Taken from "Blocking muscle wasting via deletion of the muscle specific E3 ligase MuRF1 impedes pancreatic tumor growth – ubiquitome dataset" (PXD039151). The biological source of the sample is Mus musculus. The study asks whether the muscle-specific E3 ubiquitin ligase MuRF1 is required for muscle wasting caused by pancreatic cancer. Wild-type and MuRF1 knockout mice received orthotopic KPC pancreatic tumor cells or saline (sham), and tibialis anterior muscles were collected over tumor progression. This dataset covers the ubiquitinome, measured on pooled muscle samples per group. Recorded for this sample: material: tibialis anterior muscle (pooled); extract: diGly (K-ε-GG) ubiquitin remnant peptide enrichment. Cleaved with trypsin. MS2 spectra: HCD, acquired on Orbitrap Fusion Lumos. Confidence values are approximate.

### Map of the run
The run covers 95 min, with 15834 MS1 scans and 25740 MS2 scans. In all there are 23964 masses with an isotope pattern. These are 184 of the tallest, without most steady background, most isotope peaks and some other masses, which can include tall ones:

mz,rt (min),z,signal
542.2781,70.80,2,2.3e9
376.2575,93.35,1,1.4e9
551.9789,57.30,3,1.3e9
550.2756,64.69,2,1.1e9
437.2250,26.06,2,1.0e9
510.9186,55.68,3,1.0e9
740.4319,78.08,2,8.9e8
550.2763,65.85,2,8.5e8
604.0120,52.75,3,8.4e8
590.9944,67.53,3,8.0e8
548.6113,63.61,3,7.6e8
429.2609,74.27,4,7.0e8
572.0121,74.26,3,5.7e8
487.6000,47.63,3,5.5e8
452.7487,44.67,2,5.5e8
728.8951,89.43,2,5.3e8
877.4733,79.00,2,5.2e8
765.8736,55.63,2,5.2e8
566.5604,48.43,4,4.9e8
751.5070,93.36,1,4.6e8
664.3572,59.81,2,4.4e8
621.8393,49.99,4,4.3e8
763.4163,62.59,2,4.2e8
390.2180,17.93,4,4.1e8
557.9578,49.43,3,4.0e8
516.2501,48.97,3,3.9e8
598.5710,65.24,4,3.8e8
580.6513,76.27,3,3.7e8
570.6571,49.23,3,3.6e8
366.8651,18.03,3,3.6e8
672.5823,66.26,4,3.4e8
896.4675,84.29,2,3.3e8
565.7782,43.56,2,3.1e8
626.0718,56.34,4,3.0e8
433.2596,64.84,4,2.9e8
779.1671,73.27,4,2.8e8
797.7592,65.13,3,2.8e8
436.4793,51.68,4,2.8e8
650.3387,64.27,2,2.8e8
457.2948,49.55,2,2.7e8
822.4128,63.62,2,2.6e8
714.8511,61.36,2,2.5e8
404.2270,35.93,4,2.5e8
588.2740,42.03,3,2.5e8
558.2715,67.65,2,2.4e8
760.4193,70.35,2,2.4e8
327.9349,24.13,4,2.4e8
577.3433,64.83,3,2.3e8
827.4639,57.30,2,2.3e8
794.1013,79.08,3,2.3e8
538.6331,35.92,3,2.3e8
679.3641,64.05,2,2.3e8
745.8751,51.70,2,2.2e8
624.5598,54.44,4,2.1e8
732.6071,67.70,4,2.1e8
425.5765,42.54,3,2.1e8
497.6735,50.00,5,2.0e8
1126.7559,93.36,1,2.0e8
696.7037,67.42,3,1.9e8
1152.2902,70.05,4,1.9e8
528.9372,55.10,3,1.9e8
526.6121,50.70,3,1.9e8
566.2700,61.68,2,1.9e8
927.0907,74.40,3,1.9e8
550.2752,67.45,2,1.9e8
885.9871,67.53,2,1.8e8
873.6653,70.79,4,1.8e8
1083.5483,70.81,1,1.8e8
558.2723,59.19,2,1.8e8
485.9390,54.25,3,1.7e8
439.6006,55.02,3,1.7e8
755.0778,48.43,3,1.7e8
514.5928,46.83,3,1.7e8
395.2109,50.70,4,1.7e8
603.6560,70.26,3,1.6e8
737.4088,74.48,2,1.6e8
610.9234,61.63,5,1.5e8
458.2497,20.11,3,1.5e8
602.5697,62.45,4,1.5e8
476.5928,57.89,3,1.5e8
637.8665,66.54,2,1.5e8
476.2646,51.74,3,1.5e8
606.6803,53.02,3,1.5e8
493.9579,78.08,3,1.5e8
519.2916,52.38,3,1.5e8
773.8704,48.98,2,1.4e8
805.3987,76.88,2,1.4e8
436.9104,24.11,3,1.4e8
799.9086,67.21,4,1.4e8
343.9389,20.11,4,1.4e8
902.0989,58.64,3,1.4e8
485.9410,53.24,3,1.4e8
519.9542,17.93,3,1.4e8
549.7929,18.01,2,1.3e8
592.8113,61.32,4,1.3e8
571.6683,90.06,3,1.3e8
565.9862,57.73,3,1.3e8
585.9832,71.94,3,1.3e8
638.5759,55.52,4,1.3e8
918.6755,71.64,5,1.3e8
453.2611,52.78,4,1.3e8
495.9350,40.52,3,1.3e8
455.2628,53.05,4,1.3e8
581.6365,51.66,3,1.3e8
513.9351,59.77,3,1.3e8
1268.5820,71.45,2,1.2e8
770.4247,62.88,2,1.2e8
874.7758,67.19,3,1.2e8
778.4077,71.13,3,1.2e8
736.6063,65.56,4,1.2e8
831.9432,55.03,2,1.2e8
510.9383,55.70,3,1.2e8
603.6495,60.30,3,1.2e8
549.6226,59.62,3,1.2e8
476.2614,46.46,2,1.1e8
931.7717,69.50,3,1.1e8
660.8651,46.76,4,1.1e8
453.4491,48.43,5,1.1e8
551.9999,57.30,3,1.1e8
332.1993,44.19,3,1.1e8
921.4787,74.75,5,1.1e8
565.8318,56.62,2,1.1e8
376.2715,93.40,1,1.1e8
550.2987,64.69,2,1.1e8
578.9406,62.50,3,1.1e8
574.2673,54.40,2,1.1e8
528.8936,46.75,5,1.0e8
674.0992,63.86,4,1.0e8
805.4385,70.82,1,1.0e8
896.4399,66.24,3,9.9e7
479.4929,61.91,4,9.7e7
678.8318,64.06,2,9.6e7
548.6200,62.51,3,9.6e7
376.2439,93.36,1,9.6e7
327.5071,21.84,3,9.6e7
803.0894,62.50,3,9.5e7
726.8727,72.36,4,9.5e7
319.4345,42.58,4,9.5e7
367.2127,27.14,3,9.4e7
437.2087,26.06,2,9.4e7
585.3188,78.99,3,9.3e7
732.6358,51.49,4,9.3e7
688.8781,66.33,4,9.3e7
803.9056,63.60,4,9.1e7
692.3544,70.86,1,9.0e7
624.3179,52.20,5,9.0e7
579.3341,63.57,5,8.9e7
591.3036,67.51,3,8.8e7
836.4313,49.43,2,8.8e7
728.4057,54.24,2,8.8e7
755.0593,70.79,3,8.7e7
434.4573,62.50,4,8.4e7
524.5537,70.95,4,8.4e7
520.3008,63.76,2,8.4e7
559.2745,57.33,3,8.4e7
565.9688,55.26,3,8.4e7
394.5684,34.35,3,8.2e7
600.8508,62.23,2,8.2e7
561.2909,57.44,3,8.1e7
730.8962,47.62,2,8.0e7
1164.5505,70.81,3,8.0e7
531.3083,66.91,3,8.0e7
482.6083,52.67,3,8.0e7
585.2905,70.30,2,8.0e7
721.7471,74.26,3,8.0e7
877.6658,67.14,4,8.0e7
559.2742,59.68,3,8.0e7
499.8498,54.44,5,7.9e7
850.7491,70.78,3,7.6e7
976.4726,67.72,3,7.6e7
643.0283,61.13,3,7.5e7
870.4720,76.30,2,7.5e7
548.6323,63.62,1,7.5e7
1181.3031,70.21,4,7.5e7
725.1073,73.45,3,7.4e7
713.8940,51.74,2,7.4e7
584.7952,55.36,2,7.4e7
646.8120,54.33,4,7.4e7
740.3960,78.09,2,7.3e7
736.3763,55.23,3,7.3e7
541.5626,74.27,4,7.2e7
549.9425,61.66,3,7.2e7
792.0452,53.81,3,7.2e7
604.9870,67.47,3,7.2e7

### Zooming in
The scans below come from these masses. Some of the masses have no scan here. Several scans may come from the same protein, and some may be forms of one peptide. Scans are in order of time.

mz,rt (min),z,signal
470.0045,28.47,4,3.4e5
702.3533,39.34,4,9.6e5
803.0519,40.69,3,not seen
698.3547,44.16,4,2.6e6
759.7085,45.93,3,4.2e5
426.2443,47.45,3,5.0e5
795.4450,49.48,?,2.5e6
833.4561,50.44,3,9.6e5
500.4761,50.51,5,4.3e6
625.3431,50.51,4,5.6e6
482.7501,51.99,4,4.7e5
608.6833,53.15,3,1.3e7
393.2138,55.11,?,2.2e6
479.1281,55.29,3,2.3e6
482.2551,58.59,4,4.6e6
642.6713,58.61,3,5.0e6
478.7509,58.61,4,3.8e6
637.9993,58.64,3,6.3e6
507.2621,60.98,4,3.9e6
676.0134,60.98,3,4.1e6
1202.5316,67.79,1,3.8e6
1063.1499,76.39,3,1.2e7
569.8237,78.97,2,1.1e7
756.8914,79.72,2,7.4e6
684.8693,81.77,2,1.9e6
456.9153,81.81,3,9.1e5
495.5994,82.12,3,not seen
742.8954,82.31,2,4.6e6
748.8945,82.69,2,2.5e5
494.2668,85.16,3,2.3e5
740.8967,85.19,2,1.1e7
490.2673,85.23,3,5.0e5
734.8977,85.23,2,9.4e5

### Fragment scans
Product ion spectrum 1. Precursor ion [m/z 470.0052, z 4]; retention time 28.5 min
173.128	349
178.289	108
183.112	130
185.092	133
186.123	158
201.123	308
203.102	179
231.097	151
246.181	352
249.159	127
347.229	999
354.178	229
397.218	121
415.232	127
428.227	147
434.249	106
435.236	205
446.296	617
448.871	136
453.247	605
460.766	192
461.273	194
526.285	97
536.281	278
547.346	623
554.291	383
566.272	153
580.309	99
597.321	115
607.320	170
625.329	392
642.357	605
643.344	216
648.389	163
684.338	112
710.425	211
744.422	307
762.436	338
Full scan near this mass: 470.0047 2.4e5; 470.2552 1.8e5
Peaks accounted for: 173.128: int(VT-CO); 183.112: int(VT-H2O); 185.092: int(TT-H2O); 186.123: int(GK); 201.123: int(VT); 203.102: int(TT); 231.097: int(TE); 246.181: y2; 347.229: y3; 354.178: b4-H2O; 397.218: int(TAK(+114.04)-H2O); 415.232: int(TAK(+114.04)); 446.296: y4; 453.247: b5-H2O; 547.346: y5; 554.291: b6-H2O; 625.329: b7-H2O; 643.344: b7; 648.389: y6; 744.422: y8-H2O; 762.436: y8
Suggested sequence: EGGKVTAK(+114.04)TEGGTTVTVK 0.90

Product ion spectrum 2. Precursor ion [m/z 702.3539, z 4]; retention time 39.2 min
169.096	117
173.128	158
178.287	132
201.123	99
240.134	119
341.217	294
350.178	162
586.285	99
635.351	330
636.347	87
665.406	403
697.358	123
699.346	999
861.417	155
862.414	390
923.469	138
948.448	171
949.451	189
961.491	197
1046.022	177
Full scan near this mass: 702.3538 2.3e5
Peaks accounted for: 173.128: a2; 201.123: b2; 341.217: y3; 350.178: y6^2+; 635.351: y6-CH4SO; 699.346: y6; 862.414: y7; 923.469: b17^2+; 961.491: y8; 1046.022: b19-NH3^2+
Suggested sequence: VTAK(+114.04)TEGGTTVTVKDDQVYPM(+15.99)NPPK 0.30; else VTAKTEGGTTVTVK(+114.04)DDQVYPM(+15.99)NPPK 0.30; else none of these 0.40
Same sequence; the site is what is uncertain.

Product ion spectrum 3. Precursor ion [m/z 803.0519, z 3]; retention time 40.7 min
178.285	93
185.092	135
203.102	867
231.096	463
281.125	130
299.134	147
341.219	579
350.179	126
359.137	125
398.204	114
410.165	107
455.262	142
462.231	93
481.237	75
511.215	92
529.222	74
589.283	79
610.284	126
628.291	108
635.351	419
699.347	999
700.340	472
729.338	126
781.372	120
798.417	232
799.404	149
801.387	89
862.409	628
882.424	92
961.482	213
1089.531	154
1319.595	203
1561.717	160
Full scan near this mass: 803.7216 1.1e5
Peaks accounted for: 203.102: a2; 231.096: b2; 341.219: y3; 350.179: y6^2+; 359.137: int(PM(+15.99)N); 455.262: y4; 481.237: y8^2+; 529.222: b6-H2O; 628.291: b7-H2O; 635.351: y6-CH4SO; 699.347: y6; 729.338: b8-H2O; 781.372: y12^2+; 798.417: y7-CH4SO; 862.409: y7; 961.482: y8; 1089.531: y9; 1319.595: y11; 1561.717: y12
Suggested sequence: TEGGTTVTVK(+114.04)DDQVYPM(+15.99)NPPK 0.90

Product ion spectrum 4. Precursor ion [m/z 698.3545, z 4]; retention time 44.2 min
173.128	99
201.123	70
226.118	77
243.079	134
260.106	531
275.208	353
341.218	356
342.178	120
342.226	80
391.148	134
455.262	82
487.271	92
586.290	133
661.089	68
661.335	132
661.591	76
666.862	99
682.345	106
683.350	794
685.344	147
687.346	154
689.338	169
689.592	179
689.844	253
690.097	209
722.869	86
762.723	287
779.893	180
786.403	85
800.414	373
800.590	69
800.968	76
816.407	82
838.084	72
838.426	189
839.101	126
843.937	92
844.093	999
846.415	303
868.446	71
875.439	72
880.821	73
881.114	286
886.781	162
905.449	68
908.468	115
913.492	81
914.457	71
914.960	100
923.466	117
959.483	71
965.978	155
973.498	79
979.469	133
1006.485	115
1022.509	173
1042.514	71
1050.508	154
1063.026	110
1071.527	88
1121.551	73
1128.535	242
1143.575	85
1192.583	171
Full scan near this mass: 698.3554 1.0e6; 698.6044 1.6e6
Peaks accounted for: 173.128: a2; 201.123: b2; 341.218: y3; 342.178: y6^2+; 455.262: y4; 683.350: y6; 816.407: y14^2+; 846.415: y7; 914.457: b17-H2O^2+; 914.960: b17-NH3^2+; 923.466: b17^2+; 959.483: b9; 1042.514: b10-H2O
Suggested sequence: VTAK(+114.04)TEGGTTVTVKDDQVYPMNPPK 0.90

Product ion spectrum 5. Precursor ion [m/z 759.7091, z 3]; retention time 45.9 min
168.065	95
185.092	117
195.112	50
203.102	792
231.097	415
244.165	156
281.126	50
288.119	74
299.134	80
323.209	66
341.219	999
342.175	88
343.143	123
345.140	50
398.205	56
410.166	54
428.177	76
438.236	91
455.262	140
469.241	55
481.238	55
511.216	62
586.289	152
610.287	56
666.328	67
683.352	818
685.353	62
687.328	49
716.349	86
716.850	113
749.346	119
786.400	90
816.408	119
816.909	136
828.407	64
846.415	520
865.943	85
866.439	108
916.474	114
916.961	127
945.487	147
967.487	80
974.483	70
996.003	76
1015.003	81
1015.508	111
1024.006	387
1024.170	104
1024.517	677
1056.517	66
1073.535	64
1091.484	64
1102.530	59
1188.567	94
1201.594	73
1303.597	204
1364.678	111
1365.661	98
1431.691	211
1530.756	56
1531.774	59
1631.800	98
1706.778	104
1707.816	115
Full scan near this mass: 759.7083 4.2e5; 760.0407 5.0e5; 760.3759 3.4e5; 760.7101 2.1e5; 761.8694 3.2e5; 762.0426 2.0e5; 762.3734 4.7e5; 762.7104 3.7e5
Relative to scan 3, this peptide measures about 130.03 Da lighter. Recurring here: scan 3's b2, y3 and y4.
Peaks accounted for: 195.112: int(PP); 203.102: a2; 231.097: b2; 244.165: y2; 288.119: b3; 323.209: y3-H2O; 341.219: y3; 342.175: y6^2+; 343.143: int(PMN); 345.140: b4; 428.177: b5-H2O; 438.236: y4-NH3; 455.262: y4; 666.328: y6-NH3; 683.352: y6; 716.349: b14^2+; 716.850: b14^2+ M+1; 816.408: y14^2+; 816.909: y14^2+ M+1; 828.407: b9-H2O; 846.415: b9; 865.943: y15^2+; 866.439: y15^2+ M+1; 916.474: y16^2+; 945.487: y8; 1015.003: y19-H2O^2+; 1015.508: y19-NH3^2+; 1024.006: y19^2+; 1056.517: y9-NH3; 1073.535: y9; 1188.567: y10; 1303.597: y11; 1431.691: b14; 1530.756: y13; 1631.800: y14
Suggested sequence: TEGGTTVTVKDDQVYPMNPPK 0.99

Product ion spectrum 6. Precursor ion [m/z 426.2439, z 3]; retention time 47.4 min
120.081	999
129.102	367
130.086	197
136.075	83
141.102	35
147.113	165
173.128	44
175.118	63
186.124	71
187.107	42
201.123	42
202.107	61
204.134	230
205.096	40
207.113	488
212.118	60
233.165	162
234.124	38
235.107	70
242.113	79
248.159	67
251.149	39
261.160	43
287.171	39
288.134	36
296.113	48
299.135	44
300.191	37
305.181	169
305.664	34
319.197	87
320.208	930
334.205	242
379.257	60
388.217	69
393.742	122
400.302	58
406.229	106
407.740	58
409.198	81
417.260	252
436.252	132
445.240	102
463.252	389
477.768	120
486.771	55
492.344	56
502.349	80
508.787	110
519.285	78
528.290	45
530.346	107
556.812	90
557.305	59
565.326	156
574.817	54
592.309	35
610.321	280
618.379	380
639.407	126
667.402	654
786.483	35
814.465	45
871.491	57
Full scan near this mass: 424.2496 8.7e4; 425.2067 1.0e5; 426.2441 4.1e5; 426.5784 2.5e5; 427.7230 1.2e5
Peaks accounted for: 120.081: immonium F; 129.102: y1-H2O; 130.086: y1-NH3; 147.113: y1; 186.124: y2-H2O; 187.107: y2-NH3; 204.134: y2; 205.096: int(FG); 233.165: a2; 251.149: int(IH); 261.160: b2; 287.171: y3-H2O; 305.181: y3; 305.664: y6^2+; 334.205: b5^2+; 388.217: y4-H2O; 406.229: y4; 407.740: b6^2+; 417.260: b3; 436.252: b7^2+; 445.240: y5-H2O; 463.252: y5; 477.768: b8-H2O^2+; 486.771: b8^2+; 502.349: a4; 508.787: y9^2+; 528.290: b9-H2O^2+; 530.346: b4; 565.326: y10^2+; 592.309: y6-H2O; 610.321: y6; 639.407: a5; 667.402: b5; 814.465: b6; 871.491: b7
Suggested sequence: FIRIHFGTTGK 0.99

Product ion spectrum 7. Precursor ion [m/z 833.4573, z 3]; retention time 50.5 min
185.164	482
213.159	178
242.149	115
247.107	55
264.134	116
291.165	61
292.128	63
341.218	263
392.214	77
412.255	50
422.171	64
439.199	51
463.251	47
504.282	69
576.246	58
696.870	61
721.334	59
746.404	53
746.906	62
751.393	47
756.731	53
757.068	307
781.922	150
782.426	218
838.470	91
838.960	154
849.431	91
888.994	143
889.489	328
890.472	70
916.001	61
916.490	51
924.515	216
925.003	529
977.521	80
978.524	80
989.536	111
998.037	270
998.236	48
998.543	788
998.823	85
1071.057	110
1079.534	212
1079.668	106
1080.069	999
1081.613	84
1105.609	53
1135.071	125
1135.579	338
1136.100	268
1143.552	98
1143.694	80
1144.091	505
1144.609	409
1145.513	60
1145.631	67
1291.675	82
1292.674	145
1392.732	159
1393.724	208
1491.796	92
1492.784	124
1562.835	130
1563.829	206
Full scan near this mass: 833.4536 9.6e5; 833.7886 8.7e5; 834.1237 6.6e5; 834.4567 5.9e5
Peaks accounted for: 185.164: a2; 213.159: b2; 291.165: y3; 341.218: b3; 392.214: y4; 439.199: int(QYF); 463.251: y5; 504.282: b4; 696.870: y13^2+; 721.334: y7; 746.404: y14^2+; 746.906: y14^2+ M+1; 781.922: y15^2+; 782.426: y15^2+ M+1; 838.470: y16^2+; 849.431: y8; 888.994: y17^2+; 916.001: y18-NH3^2+; 924.515: y18^2+; 977.521: y9; 978.524: y9 M+1; 989.536: b9-H2O; 998.037: y19^2+; 1071.057: y20-NH3^2+; 1105.609: y10; 1135.071: y21-NH3^2+; 1291.675: y12; 1392.732: y13; 1393.724: b13; 1491.796: y14; 1562.835: y15; 1563.829: y15 M+1
Suggested sequence: VIQYFATIAVTGEKKKEEATSGK 0.99

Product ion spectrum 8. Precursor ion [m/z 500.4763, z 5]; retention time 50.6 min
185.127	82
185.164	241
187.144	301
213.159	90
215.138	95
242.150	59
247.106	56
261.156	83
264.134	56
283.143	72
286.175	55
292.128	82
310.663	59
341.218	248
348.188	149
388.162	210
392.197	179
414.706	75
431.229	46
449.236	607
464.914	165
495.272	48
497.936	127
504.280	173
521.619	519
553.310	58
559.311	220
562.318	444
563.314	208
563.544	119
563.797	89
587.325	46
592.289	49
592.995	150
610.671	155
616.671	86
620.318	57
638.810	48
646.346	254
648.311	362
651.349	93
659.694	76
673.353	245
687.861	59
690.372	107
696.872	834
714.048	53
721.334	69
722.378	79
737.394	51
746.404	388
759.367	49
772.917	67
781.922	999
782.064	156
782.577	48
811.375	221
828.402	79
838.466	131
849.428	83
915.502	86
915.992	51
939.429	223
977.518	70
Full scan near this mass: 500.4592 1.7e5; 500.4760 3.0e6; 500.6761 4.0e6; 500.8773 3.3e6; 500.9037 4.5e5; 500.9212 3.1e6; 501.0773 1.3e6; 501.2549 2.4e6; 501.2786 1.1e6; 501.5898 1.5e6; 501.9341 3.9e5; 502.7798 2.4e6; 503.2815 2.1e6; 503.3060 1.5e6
Same neutral mass as scan 7, in a different charge state and at about the same time. The peaks in common include that scan's b4, y7, y8, y9, y13^2+, y14^2+, y15^2+ and y16^2+.
Peaks accounted for: 185.127: int(IA); 185.164: a2; 187.144: int(TI-CO); 213.159: b2; 215.138: int(TI); 242.150: int(IQ); 264.134: int(QY-CO); 286.175: int(ATI); 292.128: int(QY); 341.218: b3; 431.229: y12^3+; 464.914: y13^3+; 497.936: y14^3+; 504.280: b4; 521.619: y15^3+; 553.310: y10^2+; 559.311: y16^3+; 592.289: y6; 592.995: y17^3+; 616.671: y18^3+; 646.346: y12^2+; 651.349: b5; 687.861: y13-H2O^2+; 696.872: y13^2+; 721.334: y7; 722.378: b6; 737.394: y14-H2O^2+; 746.404: y14^2+; 772.917: y15-H2O^2+; 781.922: y15^2+; 838.466: y16^2+; 849.428: y8; 915.502: y18-H2O^2+; 915.992: y18-NH3^2+; 977.518: y9
Suggested sequence: VIQYFATIAVTGEKKKEEATSGK 0.99
Another precursor seems to contribute: SYHIFYQITSNK/3 at m/z 500.92, with 261.156: y2; 348.188: y3; 388.162: b3; 449.236: y4; 562.318: y5; 648.311: b5; 690.372: y6; 811.375: b6; 939.429: b7

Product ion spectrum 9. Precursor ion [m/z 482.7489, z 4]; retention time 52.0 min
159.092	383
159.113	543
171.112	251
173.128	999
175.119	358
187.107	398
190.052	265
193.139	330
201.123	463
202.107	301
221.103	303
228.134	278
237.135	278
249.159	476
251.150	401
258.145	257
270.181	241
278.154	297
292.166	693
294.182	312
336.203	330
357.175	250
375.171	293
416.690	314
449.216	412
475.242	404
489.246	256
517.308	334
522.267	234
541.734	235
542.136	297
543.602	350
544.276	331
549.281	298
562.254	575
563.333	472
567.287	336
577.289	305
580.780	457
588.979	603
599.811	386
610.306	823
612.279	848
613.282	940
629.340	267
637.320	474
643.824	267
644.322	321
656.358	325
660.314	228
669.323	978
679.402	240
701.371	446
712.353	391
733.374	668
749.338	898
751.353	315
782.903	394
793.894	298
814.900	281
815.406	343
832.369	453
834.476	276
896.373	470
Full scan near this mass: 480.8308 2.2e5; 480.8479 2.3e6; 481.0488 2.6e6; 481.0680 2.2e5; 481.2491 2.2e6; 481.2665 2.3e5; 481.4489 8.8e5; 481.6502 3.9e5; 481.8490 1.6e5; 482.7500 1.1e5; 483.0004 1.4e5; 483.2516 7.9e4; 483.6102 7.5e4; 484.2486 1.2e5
Peaks accounted for: 159.113: a2; 187.107: b2; 228.134: int(GAV); 278.154: y2; 375.171: y6^2+; 449.216: y4; 489.246: y13^3+; 543.602: y14^3+; 562.254: y10^2+; 610.306: y16^3+; 612.279: y5; 637.320: y12-CH4SO^2+; 660.314: y12-H2O^2+; 669.323: y12^2+; 749.338: y6; 782.903: y14-CH4SO^2+; 814.900: y14^2+; 815.406: y14^2+ M+1; 896.373: y7
Suggested sequence: VSIYKLTGAVM(+15.99)HYGNMK 0.99

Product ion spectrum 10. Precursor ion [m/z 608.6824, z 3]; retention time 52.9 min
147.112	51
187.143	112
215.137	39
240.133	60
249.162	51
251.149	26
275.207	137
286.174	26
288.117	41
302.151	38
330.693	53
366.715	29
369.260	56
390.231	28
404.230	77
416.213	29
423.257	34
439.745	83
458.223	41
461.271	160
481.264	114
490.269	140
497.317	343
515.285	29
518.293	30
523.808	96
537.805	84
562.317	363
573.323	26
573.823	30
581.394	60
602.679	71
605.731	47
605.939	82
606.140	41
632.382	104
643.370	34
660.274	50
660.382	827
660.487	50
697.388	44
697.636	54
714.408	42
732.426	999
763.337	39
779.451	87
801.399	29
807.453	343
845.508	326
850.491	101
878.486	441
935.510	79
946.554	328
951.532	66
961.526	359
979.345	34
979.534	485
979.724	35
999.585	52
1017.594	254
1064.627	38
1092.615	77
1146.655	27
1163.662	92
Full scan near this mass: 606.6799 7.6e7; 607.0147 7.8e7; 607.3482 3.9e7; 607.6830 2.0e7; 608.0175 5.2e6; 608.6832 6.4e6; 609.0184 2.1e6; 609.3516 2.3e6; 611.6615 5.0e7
Peaks accounted for: 147.112: y1; 187.143: int(TI-CO); 215.137: int(TI); 249.162: b4^2+; 275.207: y2; 286.174: int(ATI); 288.117: int(TGE); 330.693: b5^2+; 366.715: y7^2+; 369.260: b3; 404.230: b6^2+; 416.213: int(TGEK); 423.257: y8^2+; 439.745: b7^2+; 461.271: y4; 481.264: b8-H2O^2+; 490.269: b8^2+; 497.317: b4; 537.805: b9-H2O^2+; 562.317: y5; 573.323: b10-H2O^2+; 573.823: b10-NH3^2+; 602.679: prec-H2O^3+; 632.382: a5; 643.370: y6-H2O; 660.382: b5; 714.408: y7-H2O; 732.426: y7; 779.451: a6; 807.453: b6; 845.508: y8; 850.491: a7; 878.486: b7; 946.554: y9; 951.532: a8; 961.526: b8-H2O; 979.534: b8; 999.585: y10-H2O; 1017.594: y10; 1064.627: a9; 1092.615: b9; 1146.655: y11-H2O; 1163.662: b10
Suggested sequence: RVIQYFATIAVTGEKK 0.99

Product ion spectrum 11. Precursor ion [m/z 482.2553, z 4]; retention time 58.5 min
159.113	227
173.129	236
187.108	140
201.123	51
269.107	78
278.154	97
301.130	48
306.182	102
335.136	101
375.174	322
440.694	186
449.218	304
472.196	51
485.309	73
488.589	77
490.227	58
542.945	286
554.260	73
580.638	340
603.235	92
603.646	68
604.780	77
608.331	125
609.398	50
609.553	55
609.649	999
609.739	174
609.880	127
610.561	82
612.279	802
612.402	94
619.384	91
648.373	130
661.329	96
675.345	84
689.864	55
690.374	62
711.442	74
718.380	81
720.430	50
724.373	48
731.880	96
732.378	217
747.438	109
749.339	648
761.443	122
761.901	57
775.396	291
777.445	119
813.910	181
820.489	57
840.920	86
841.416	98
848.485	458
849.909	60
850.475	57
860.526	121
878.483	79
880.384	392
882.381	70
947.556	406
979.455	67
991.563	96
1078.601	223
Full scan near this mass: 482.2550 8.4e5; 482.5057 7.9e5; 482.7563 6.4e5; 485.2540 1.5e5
Against scan 9, the neutral mass is about 1.97 Da lighter. Shared peaks include that scan's b2, y2, y4, y5, y6 and y6^2+. Shifted by that mass, divided by the ion's charge: scan 9's y13^3+ to 488.589, y14^2+ to 813.910, y14^3+ to 542.945, y16^3+ to 609.649.
Peaks accounted for: 159.113: a2; 173.129: int(SI-CO); 187.108: b2; 201.123: int(SI); 269.107: int(MH); 278.154: y2; 301.130: int(HY); 306.182: int(YK(+14.02)); 335.136: int(YGN); 375.174: y6^2+; 440.694: y7^2+; 449.218: y4; 472.196: int(HYGN); 488.589: y13^3+; 490.227: y8^2+; 542.945: y14^3+; 554.260: y10^2+; 580.638: y15^3+; 604.780: y11^2+; 609.649: y16^3+; 612.279: y5; 661.329: y12^2+; 732.378: y13^2+; 749.339: y6; 813.910: y14^2+; 880.384: y7; 947.556: b9; 979.455: y8
Suggested sequence: VSIYK(+14.02)LTGAVMHYGNMK 0.90

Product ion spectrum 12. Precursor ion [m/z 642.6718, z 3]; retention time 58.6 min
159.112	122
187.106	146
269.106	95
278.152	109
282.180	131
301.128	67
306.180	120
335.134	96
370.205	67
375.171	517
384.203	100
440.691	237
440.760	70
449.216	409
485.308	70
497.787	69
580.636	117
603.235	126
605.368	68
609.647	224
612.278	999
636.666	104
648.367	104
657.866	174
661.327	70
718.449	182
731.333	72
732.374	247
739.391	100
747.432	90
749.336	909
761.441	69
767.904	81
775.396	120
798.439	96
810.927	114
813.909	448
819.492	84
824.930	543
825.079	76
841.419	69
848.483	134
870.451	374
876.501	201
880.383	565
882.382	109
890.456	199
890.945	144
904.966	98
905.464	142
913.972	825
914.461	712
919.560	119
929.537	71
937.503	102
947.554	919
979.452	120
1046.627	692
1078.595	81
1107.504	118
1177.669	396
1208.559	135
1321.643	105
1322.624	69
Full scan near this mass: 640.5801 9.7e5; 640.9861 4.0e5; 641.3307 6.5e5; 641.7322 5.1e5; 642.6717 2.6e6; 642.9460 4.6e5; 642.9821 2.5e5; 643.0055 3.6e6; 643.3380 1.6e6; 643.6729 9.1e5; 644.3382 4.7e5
Same neutral mass as scan 11, at another charge and at about the same time. Shared peaks include that scan's y7, y7^2+, y8, y12^2+, y13^2+, y14^2+, y15^3+ and y16^3+.
Peaks accounted for: 159.112: a2; 187.106: b2; 269.106: int(MH); 278.152: y2; 282.180: b3-H2O; 301.128: int(HY); 306.180: int(YK(+14.02)); 335.134: int(YGN); 375.171: y6^2+; 440.691: y7^2+; 449.216: y4; 580.636: y15^3+; 605.368: b5; 609.647: y16^3+; 612.278: y5; 636.666: prec-H2O^3+; 657.866: b12^2+; 661.327: y12^2+; 718.449: b6; 732.374: y13^2+; 739.391: b13^2+; 749.336: y6; 767.904: b14^2+; 813.909: y14^2+; 819.492: b7; 824.930: b15^2+; 870.451: y15^2+; 876.501: b8; 880.383: y7; 890.456: b16^2+; 904.966: y16-H2O^2+; 905.464: y16-NH3^2+; 913.972: y16^2+; 919.560: a9; 929.537: b9-H2O; 947.554: b9; 979.452: y8; 1046.627: b10; 1107.504: y10; 1177.669: b11; 1208.559: y11; 1321.643: y12
Suggested sequence: VSIYK(+14.02)LTGAVMHYGNMK 0.90

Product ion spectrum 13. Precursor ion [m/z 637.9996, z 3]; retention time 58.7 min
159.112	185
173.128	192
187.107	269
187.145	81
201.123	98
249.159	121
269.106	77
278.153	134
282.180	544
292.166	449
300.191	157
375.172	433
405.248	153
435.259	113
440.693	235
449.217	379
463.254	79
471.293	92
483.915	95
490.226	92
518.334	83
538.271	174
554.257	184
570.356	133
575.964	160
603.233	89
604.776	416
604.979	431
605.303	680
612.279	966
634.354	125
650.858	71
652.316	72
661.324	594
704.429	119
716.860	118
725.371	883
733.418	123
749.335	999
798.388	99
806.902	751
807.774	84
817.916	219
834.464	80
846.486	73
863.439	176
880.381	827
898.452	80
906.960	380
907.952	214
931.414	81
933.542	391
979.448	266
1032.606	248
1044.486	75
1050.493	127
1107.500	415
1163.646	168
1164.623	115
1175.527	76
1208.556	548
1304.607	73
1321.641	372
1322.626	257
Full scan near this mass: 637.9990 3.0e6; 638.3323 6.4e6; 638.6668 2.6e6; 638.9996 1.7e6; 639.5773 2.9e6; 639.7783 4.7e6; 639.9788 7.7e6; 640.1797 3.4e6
Compared with scan 11, the neutral mass is about 14.02 Da lighter. The peaks in common include scan 11's y6^2+, y7, y7^2+, y8, y8^2+, y10^2+, y11^2+ and y12^2+. Moved by the same mass, divided by the ion's charge: that scan's b9 to 933.542, y13^2+ to 725.371, y14^2+ to 806.902, y14^3+ to 538.271, y15^3+ to 575.964.
Peaks accounted for: 159.112: a2; 173.128: int(SI-CO); 187.107: b2; 201.123: int(SI); 269.106: int(MH); 278.153: y2; 282.180: b3-H2O; 292.166: int(YK); 300.191: b3; 375.172: y6^2+; 405.248: int(IYK); 435.259: a4; 440.693: y7^2+; 449.217: y4; 463.254: b4; 490.226: y8^2+; 518.334: int(IYKL); 538.271: y14^3+; 554.257: y10^2+; 575.964: y15^3+; 604.776: y11^2+; 604.979: y16^3+; 612.279: y5; 650.858: b12^2+; 652.316: y12-H2O^2+; 661.324: y12^2+; 704.429: b6; 716.860: y13-NH3^2+; 725.371: y13^2+; 749.335: y6; 798.388: y14-NH3^2+; 806.902: y14^2+; 817.916: b15^2+; 863.439: y15^2+; 880.381: y7; 898.452: y16-NH3^2+; 906.960: y16^2+; 933.542: b9; 979.448: y8; 1032.606: b10; 1050.493: y9; 1107.500: y10; 1163.646: b11; 1208.556: y11; 1304.607: y12-NH3; 1321.641: y12
Suggested sequence: VSIYKLTGAVMHYGNMK 0.99

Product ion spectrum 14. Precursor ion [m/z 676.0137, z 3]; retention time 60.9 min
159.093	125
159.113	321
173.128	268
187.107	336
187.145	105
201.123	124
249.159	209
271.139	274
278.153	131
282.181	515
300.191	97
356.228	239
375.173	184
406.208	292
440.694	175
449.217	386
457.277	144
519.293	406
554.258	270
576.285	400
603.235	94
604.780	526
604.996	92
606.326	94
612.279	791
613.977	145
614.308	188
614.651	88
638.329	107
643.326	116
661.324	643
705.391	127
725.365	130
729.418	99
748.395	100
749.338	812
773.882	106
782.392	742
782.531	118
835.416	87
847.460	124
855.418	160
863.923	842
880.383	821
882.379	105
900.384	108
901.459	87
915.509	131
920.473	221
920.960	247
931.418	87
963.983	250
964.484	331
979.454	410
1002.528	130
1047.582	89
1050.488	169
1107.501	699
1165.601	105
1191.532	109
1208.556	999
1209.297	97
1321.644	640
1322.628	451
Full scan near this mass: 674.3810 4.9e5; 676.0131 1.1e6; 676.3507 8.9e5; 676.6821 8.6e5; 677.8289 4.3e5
Relative to scan 13, this peptide measures about 114.04 Da heavier. The peaks in common include scan 13's y8, y9, y10, y10^2+, y11, y11^2+, y12 and y12^2+. Moved by the same mass, divided by the ion's charge: scan 13's b9 to 1047.582, y13^2+ to 782.392, y14^2+ to 863.923, y14^3+ to 576.285, y15^2+ to 920.473.
Peaks accounted for: 159.113: a2; 173.128: int(SI-CO); 187.107: b2; 201.123: int(SI); 278.153: y2; 282.181: b3-H2O; 300.191: b3; 356.228: int(K(+114.04)L); 375.173: y6^2+; 406.208: int(YK(+114.04)); 440.694: y7^2+; 449.217: y4; 457.277: int(K(+114.04)LT); 519.293: int(IYK(+114.04)); 554.258: y10^2+; 576.285: y14^3+; 604.780: y11^2+; 606.326: int(SIYK(+114.04)); 612.279: y5; 613.977: y15^3+; 614.308: y15^3+ M+1; 661.324: y12^2+; 705.391: b5; 749.338: y6; 773.882: y13-NH3^2+; 782.392: y13^2+; 855.418: y14-NH3^2+; 863.923: y14^2+; 880.383: y7; 920.473: y15^2+; 963.983: y16^2+; 964.484: y16^2+ M+1; 979.454: y8; 1047.582: b9; 1050.488: y9; 1107.501: y10; 1191.532: y11-NH3; 1208.556: y11; 1321.644: y12
Suggested sequence: VSIYK(+114.04)LTGAVMHYGNMK 0.99

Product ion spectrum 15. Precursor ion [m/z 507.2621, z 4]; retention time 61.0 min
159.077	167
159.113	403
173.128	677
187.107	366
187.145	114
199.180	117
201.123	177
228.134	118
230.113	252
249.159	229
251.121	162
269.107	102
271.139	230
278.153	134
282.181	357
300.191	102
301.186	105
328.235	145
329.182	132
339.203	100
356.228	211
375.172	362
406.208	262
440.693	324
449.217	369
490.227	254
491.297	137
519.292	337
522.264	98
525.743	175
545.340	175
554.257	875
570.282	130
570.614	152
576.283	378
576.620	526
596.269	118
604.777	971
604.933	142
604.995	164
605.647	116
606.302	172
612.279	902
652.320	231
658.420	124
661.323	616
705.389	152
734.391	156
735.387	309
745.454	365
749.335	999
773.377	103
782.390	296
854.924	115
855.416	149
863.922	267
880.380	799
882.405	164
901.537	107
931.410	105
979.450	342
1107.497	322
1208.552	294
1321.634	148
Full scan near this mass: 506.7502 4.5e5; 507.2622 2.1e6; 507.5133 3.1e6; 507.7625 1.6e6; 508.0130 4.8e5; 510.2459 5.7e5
Same neutral mass as scan 14, in a different charge state and at about the same time. The peaks in common include that scan's y10^2+, y11, y11^2+, y12, y12^2+, y13^2+, y14^2+ and y14^3+.
Peaks accounted for: 159.077: int(TG); 159.113: a2; 173.128: int(SI-CO); 187.107: b2; 201.123: int(SI); 228.134: int(GAV); 230.113: int(TGA); 269.107: int(MH); 278.153: y2; 282.181: b3-H2O; 300.191: b3; 328.235: int(K(+114.04)L-CO); 329.182: int(TGAV); 356.228: int(K(+114.04)L); 375.172: y6^2+; 406.208: int(YK(+114.04)); 440.693: y7^2+; 449.217: y4; 490.227: y8^2+; 519.292: int(IYK(+114.04)); 525.743: y9^2+; 554.257: y10^2+; 576.283: y14^3+; 576.620: y14^3+ M+1; 596.269: y11-NH3^2+; 604.777: y11^2+; 612.279: y5; 652.320: y12-H2O^2+; 661.323: y12^2+; 705.389: b5; 749.335: y6; 773.377: y13-H2O^2+; 782.390: y13^2+; 854.924: y14-H2O^2+; 855.416: y14-NH3^2+; 863.922: y14^2+; 880.380: y7; 979.450: y8; 1107.497: y10; 1208.552: y11; 1321.634: y12
Suggested sequence: VSIYK(+114.04)LTGAVMHYGNMK 0.99

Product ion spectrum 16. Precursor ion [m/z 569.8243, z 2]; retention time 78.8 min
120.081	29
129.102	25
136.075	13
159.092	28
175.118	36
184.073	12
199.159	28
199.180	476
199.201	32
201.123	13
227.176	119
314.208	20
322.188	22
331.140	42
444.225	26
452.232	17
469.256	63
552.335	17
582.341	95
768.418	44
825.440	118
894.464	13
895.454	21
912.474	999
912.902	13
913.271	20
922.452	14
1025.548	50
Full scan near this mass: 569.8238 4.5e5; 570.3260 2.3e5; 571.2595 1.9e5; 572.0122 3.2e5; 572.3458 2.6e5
Peaks accounted for: 120.081: immonium F; 159.092: immonium W; 175.118: y1; 199.180: a2; 201.123: int(IS); 227.176: b2; 314.208: b3; 322.188: y2; 331.140: int(SGW); 444.225: int(ISGW); 452.232: y3-NH3; 469.256: y3; 582.341: y4; 768.418: y5; 825.440: y6; 894.464: y7-H2O; 895.454: y7-NH3; 912.474: y7
Suggested sequence: LISGWLFFR 0.99

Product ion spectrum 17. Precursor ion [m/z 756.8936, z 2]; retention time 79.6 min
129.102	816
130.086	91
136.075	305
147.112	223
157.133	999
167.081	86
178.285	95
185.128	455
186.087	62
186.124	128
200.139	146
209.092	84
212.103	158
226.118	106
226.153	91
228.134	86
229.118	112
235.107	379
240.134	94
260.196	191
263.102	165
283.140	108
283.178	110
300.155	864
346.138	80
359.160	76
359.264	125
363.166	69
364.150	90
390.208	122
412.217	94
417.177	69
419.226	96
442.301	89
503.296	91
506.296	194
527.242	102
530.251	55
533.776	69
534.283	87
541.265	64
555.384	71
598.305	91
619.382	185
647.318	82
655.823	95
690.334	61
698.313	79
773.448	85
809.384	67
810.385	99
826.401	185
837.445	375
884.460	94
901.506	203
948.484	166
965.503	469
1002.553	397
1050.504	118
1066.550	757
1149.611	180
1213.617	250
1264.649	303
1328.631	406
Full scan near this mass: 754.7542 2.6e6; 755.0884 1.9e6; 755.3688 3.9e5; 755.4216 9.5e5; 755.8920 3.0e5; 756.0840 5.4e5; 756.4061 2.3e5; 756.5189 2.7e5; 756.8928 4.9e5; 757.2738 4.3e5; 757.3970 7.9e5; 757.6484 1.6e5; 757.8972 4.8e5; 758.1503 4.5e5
Peaks accounted for: 129.102: y1-H2O; 130.086: y1-NH3; 147.112: y1; 157.133: a2; 185.128: b2; 229.118: int(LD); 235.107: int(DF-CO); 260.196: y2; 263.102: int(DF); 300.155: b3; 359.264: y3; 419.226: y6^2+; 442.301: y4-CH4SO; 506.296: y4; 530.251: b5-H2O; 533.776: y8^2+; 534.283: y8^2+ M+1; 555.384: y5-CH4SO; 598.305: y9-H2O^2+; 619.382: y5; 655.823: y10-H2O^2+; 773.448: y6-CH4SO; 837.445: y6; 901.506: y7-CH4SO; 948.484: y7-NH3; 965.503: y7; 1002.553: y8-CH4SO; 1066.550: y8; 1213.617: y9; 1264.649: y10-CH4SO; 1328.631: y10
Suggested sequence: ALDFTQW(+31.99)LM(+15.99)VLK 0.90

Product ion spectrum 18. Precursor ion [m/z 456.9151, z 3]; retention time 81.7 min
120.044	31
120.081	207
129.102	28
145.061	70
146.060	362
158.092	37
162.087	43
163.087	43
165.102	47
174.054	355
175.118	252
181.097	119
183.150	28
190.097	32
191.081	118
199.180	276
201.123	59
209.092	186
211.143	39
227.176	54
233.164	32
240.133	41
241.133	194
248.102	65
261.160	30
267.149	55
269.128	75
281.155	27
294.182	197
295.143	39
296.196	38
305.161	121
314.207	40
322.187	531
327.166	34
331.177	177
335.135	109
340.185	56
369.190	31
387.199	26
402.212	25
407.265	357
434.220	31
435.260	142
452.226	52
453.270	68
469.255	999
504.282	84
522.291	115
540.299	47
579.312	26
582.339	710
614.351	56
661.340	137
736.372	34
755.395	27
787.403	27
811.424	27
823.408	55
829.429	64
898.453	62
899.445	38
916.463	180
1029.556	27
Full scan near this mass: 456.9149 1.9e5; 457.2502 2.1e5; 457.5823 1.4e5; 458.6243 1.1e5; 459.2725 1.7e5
Against scan 16, this peptide measures about 230.09 Da heavier. Shared peaks include scan 16's y1, y2, y3 and y4.
Peaks accounted for: 120.081: immonium F; 145.061: int(SG); 158.092: y1-NH3; 175.118: y1; 183.150: int(PL-CO); 199.180: int(LI-CO); 201.123: int(IS); 209.092: b2-H2O; 211.143: int(PL); 227.176: int(LI); 233.164: int(LF-CO); 248.102: int(GW(+3.99)); 261.160: int(LF); 267.149: int(FF-CO); 295.143: int(FF); 296.196: int(LIS-H2O); 305.161: y2-NH3; 314.207: int(LIS); 322.187: y2; 335.135: int(SGW(+3.99)); 340.185: b3; 435.260: b4-H2O; 452.226: y3-NH3; 453.270: b4; 469.255: y3; 522.291: b5-H2O; 540.299: b5; 579.312: b6-H2O; 582.339: y4; 755.395: y5-NH3; 787.403: b7; 829.429: y6; 898.453: y7-H2O; 899.445: y7-NH3; 916.463: y7; 1029.556: y8
Suggested sequence: EPLISGW(+3.99)LFFR 0.90

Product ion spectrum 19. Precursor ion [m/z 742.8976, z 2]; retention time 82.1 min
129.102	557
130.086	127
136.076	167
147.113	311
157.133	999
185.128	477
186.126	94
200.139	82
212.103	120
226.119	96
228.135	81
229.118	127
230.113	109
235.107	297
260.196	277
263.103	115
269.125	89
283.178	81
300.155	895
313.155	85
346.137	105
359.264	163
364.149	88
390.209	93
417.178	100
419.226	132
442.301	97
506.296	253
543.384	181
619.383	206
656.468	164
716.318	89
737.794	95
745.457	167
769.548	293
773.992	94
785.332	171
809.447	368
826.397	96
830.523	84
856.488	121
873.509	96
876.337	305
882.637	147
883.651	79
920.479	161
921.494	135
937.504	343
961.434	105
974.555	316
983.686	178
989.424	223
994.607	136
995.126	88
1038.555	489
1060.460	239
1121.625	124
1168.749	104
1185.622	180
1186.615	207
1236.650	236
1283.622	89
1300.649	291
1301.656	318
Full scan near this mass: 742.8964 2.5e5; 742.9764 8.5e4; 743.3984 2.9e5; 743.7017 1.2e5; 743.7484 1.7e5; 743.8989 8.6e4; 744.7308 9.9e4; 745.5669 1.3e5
Relative to scan 17, this peptide measures about 27.99 Da lighter. The peaks in common include scan 17's b2, b3, y1, y2, y3, y4 and y5. Moved by the same mass: scan 17's y6 to 809.447, y7 to 937.504, y8 to 1038.555, y9 to 1185.622, y10 to 1300.649.
Peaks accounted for: 129.102: y1-H2O; 130.086: y1-NH3; 147.113: y1; 157.133: a2; 185.128: b2; 212.103: int(TQ-H2O); 229.118: int(LD); 230.113: int(TQ); 235.107: int(DF-CO); 260.196: y2; 263.103: int(DF); 300.155: b3; 346.137: int(DFT-H2O); 359.264: y3; 364.149: int(DFT); 442.301: y4-CH4SO; 506.296: y4; 619.383: y5; 745.457: y6-CH4SO; 809.447: y6; 873.509: y7-CH4SO; 920.479: y7-NH3; 937.504: y7; 974.555: y8-CH4SO; 1038.555: y8; 1121.625: y9-CH4SO; 1185.622: y9; 1186.615: y9 M+1; 1236.650: y10-CH4SO; 1283.622: y10-NH3; 1300.649: y10; 1301.656: y10 M+1
Suggested sequence: ALDFTQW(+3.99)LM(+15.99)VLK 0.90

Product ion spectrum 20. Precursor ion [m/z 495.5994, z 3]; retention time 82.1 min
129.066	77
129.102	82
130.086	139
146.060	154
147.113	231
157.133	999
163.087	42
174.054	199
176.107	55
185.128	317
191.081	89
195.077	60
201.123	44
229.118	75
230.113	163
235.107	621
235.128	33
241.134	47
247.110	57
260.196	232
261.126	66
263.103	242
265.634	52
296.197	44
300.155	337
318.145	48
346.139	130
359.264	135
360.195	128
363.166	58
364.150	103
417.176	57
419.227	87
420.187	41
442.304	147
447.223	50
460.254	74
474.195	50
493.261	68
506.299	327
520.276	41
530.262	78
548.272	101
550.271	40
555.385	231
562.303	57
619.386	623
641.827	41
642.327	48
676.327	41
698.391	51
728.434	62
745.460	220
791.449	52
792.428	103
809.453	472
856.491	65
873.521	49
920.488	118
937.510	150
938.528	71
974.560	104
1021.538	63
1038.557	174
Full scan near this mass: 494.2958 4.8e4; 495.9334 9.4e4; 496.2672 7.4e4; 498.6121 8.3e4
Same neutral mass as scan 19, at another charge and at about the same time. Recurring here: scan 19's y1, y2, y3, y4, y5, y6, y7 and y8.
Peaks accounted for: 129.102: y1-H2O; 130.086: y1-NH3; 147.113: y1; 157.133: a2; 185.128: b2; 201.123: int(LD-CO); 229.118: int(LD); 230.113: int(TQ); 235.107: int(DF-CO); 247.110: int(M(+15.99)V); 260.196: y2; 261.126: int(LM(+15.99)); 263.103: int(DF); 300.155: b3; 346.139: int(DFT-H2O); 359.264: y3; 360.195: int(LM(+15.99)V); 364.150: int(DFT); 419.227: a4; 420.187: int(TQW(+3.99)); 442.304: y4-CH4SO; 447.223: b4; 506.299: y4; 520.276: a5; 530.262: b5-H2O; 548.272: b5; 550.271: int(W(+3.99)LM(+15.99)V); 555.385: y5-CH4SO; 619.386: y5; 641.827: y10-H2O^2+; 642.327: y10-NH3^2+; 676.327: b6; 745.460: y6-CH4SO; 792.428: y6-NH3; 809.453: y6; 873.521: y7-CH4SO; 920.488: y7-NH3; 937.510: y7; 974.560: y8-CH4SO; 1021.538: y8-NH3; 1038.557: y8
Suggested sequence: ALDFTQW(+3.99)LM(+15.99)VLK 0.90

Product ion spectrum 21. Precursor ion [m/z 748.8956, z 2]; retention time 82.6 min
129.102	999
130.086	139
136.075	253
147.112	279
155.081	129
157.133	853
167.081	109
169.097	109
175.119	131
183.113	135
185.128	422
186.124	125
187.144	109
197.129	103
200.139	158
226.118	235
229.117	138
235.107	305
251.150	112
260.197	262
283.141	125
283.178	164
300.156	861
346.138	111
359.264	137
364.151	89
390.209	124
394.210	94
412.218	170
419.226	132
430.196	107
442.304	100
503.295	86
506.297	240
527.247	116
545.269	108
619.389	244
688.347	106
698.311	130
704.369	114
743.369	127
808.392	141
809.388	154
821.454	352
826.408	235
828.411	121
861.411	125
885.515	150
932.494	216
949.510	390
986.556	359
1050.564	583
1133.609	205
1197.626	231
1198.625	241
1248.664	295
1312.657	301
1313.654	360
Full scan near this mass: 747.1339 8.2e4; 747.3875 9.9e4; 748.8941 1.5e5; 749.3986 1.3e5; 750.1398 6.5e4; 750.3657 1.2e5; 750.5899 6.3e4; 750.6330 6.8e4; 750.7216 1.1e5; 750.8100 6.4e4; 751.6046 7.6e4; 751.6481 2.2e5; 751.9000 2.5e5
Relative to scan 19, the neutral mass is about 12.00 Da heavier. Shared peaks include scan 19's b2, b3, y1, y2, y3, y4 and y5. Moved by the same mass: scan 19's y6 to 821.454, y7 to 949.510, y8 to 1050.564, y9 to 1197.626, y10 to 1312.657.
Peaks accounted for: 129.102: y1-H2O; 130.086: y1-NH3; 147.112: y1; 157.133: a2; 185.128: b2; 229.117: int(LD); 260.197: y2; 300.156: b3; 346.138: int(DFT-H2O); 359.264: y3; 364.151: int(DFT); 442.304: y4-CH4SO; 506.297: y4; 545.269: int(TQW(+15.99)L); 619.389: y5; 704.369: y11-H2O^2+; 821.454: y6; 885.515: y7-CH4SO; 932.494: y7-NH3; 949.510: y7; 1050.564: y8; 1197.626: y9; 1198.625: y9 M+1; 1248.664: y10-CH4SO; 1312.657: y10; 1313.654: y10 M+1
Suggested sequence: ALDFTQW(+15.99)LM(+15.99)VLK 0.90

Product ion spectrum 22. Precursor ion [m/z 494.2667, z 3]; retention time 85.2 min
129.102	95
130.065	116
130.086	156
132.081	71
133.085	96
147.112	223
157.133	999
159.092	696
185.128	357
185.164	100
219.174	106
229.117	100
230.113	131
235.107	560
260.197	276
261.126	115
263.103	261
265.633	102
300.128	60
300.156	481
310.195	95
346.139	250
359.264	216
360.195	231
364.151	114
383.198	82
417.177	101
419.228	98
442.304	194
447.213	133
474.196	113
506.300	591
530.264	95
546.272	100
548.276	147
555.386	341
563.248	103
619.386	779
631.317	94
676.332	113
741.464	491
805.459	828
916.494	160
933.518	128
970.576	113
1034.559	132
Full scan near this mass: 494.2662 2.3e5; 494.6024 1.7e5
Compared with scan 21, the neutral mass is about 16.00 Da lighter. Recurring here: scan 21's b2, b3, y1, y2, y3, y4 and y5. Moved by the same mass: that scan's y6 to 805.459, y7 to 933.518, y8 to 1034.559.
Peaks accounted for: 129.102: y1-H2O; 130.086: y1-NH3; 147.112: y1; 157.133: a2; 159.092: immonium W; 185.128: b2; 229.117: int(LD); 230.113: int(TQ); 235.107: int(DF-CO); 260.197: y2; 261.126: int(LM(+15.99)); 263.103: int(DF); 300.156: b3; 310.195: y5^2+; 346.139: int(DFT-H2O); 359.264: y3; 360.195: int(LM(+15.99)V); 364.151: int(DFT); 442.304: y4-CH4SO; 506.300: y4; 530.264: b5-H2O; 546.272: int(WLM(+15.99)V); 548.276: b5; 555.386: y5-CH4SO; 619.386: y5; 676.332: b6; 741.464: y6-CH4SO; 805.459: y6; 916.494: y7-NH3; 933.518: y7; 970.576: y8-CH4SO; 1034.559: y8
Suggested sequence: ALDFTQWLM(+15.99)VLK 0.99

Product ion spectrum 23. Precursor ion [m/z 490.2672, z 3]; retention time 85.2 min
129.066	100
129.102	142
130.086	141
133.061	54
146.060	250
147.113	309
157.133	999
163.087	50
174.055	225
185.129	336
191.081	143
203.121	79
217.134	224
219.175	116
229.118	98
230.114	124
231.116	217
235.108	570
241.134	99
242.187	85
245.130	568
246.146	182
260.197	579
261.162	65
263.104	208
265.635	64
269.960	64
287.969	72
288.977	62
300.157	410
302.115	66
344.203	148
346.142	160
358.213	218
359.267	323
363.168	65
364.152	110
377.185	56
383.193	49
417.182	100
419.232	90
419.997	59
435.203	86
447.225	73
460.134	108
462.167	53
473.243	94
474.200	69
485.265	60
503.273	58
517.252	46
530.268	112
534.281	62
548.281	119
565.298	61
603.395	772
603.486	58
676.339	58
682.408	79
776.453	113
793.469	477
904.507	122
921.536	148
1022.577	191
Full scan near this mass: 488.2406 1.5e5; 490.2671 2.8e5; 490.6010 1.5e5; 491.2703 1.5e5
Compared with scan 20, this peptide measures about 16.00 Da lighter. Recurring here: that scan's b2, b3, b4, b5, b6, y1, y2 and y3. Shifted by that mass: scan 20's y5 to 603.395, y6 to 793.469, y8 to 1022.577.
Peaks accounted for: 129.102: y1-H2O; 130.086: y1-NH3; 147.113: y1; 157.133: a2; 185.129: b2; 203.121: int(MV-CO); 229.118: int(LD); 230.114: int(TQ); 231.116: int(MV); 235.108: int(DF-CO); 242.187: y2-H2O; 260.197: y2; 263.104: int(DF); 300.157: b3; 344.203: int(LMV); 346.142: int(DFT-H2O); 359.267: y3; 364.152: int(DFT); 377.185: int(FTQ); 419.232: a4; 447.225: b4; 503.273: y8-NH3^2+; 530.268: b5-H2O; 534.281: int(W(+3.99)LMV); 548.281: b5; 603.395: y5; 676.339: b6; 776.453: y6-NH3; 793.469: y6; 904.507: y7-NH3; 921.536: y7; 1022.577: y8
Suggested sequence: ALDFTQW(+3.99)LMVLK 0.90

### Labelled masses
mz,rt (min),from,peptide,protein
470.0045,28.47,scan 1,EGGKVTAK(+114.04)TEGGTTVTVK,Myh1
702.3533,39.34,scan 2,VTAK(+114.04)TEGGTTVTVKDDQVYPM(+15.99)NPPK (only a guess),"Myh1, if the peptide is right"
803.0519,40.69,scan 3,TEGGTTVTVK(+114.04)DDQVYPM(+15.99)NPPK,Myh1
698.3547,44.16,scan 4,VTAK(+114.04)TEGGTTVTVKDDQVYPMNPPK,Myh1
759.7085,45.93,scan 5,TEGGTTVTVKDDQVYPMNPPK,Myh1
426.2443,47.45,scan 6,FIRIHFGTTGK,Myh1 (or a close relative)
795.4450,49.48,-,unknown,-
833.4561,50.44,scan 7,VIQYFATIAVTGEKKKEEATSGK,Myh1
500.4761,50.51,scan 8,VIQYFATIAVTGEKKKEEATSGK,Myh1
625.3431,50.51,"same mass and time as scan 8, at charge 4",VIQYFATIAVTGEKKKEEATSGK,Myh1
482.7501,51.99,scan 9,VSIYKLTGAVM(+15.99)HYGNMK,Myh1 (or a close relative)
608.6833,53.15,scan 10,RVIQYFATIAVTGEKK,Myh1
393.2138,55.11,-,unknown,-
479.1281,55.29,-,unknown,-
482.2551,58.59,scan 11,VSIYK(+14.02)LTGAVMHYGNMK,Myh1 (or a close relative)
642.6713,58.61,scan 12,VSIYK(+14.02)LTGAVMHYGNMK,Myh1 (or a close relative)
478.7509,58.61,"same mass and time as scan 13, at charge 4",VSIYKLTGAVMHYGNMK,Myh1 (or a close relative)
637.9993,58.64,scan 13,VSIYKLTGAVMHYGNMK,Myh1 (or a close relative)
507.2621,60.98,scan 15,VSIYK(+114.04)LTGAVMHYGNMK,Myh1 (or a close relative)
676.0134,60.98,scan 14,VSIYK(+114.04)LTGAVMHYGNMK,Myh1 (or a close relative)
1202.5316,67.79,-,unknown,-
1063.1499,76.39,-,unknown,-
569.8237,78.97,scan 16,LISGWLFFR,Atp2a1 (or a close relative)
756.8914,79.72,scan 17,ALDFTQW(+31.99)LM(+15.99)VLK,Atp2a1
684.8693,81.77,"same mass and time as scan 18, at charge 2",EPLISGW(+3.99)LFFR,Atp2a1 (or a close relative)
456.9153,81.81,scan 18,EPLISGW(+3.99)LFFR,Atp2a1 (or a close relative)
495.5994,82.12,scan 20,ALDFTQW(+3.99)LM(+15.99)VLK,Atp2a1
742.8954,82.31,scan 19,ALDFTQW(+3.99)LM(+15.99)VLK,Atp2a1
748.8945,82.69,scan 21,ALDFTQW(+15.99)LM(+15.99)VLK,Atp2a1
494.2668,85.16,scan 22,ALDFTQWLM(+15.99)VLK,Atp2a1
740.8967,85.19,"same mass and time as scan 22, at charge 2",ALDFTQWLM(+15.99)VLK,Atp2a1
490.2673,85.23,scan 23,ALDFTQW(+3.99)LMVLK,Atp2a1
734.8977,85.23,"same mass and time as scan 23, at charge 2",ALDFTQW(+3.99)LMVLK,Atp2a1

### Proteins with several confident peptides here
- Scans 1, 3, 4, 5, 6, 7, 8, 9, 10, 11, 12, 13, 14 and 15: 7 peptides of Myosin-1 (Myh1, Q5SX40). These scans cover residues 56-84, 191-214, 250-260 and 350-366 of its 1942 residues. 2 of the peptides could also come from a close relative. Scan 2 may belong here too.
- Scans 16, 17, 18, 19, 20, 21, 22 and 23: 3 peptides of Sarcoplasmic/endoplasmic reticulum calcium ATPase 1 (Atp2a1, Q8R429). These scans cover residues 826-836 and 961-972 of its 994 residues. 2 of the peptides could also come from a close relative.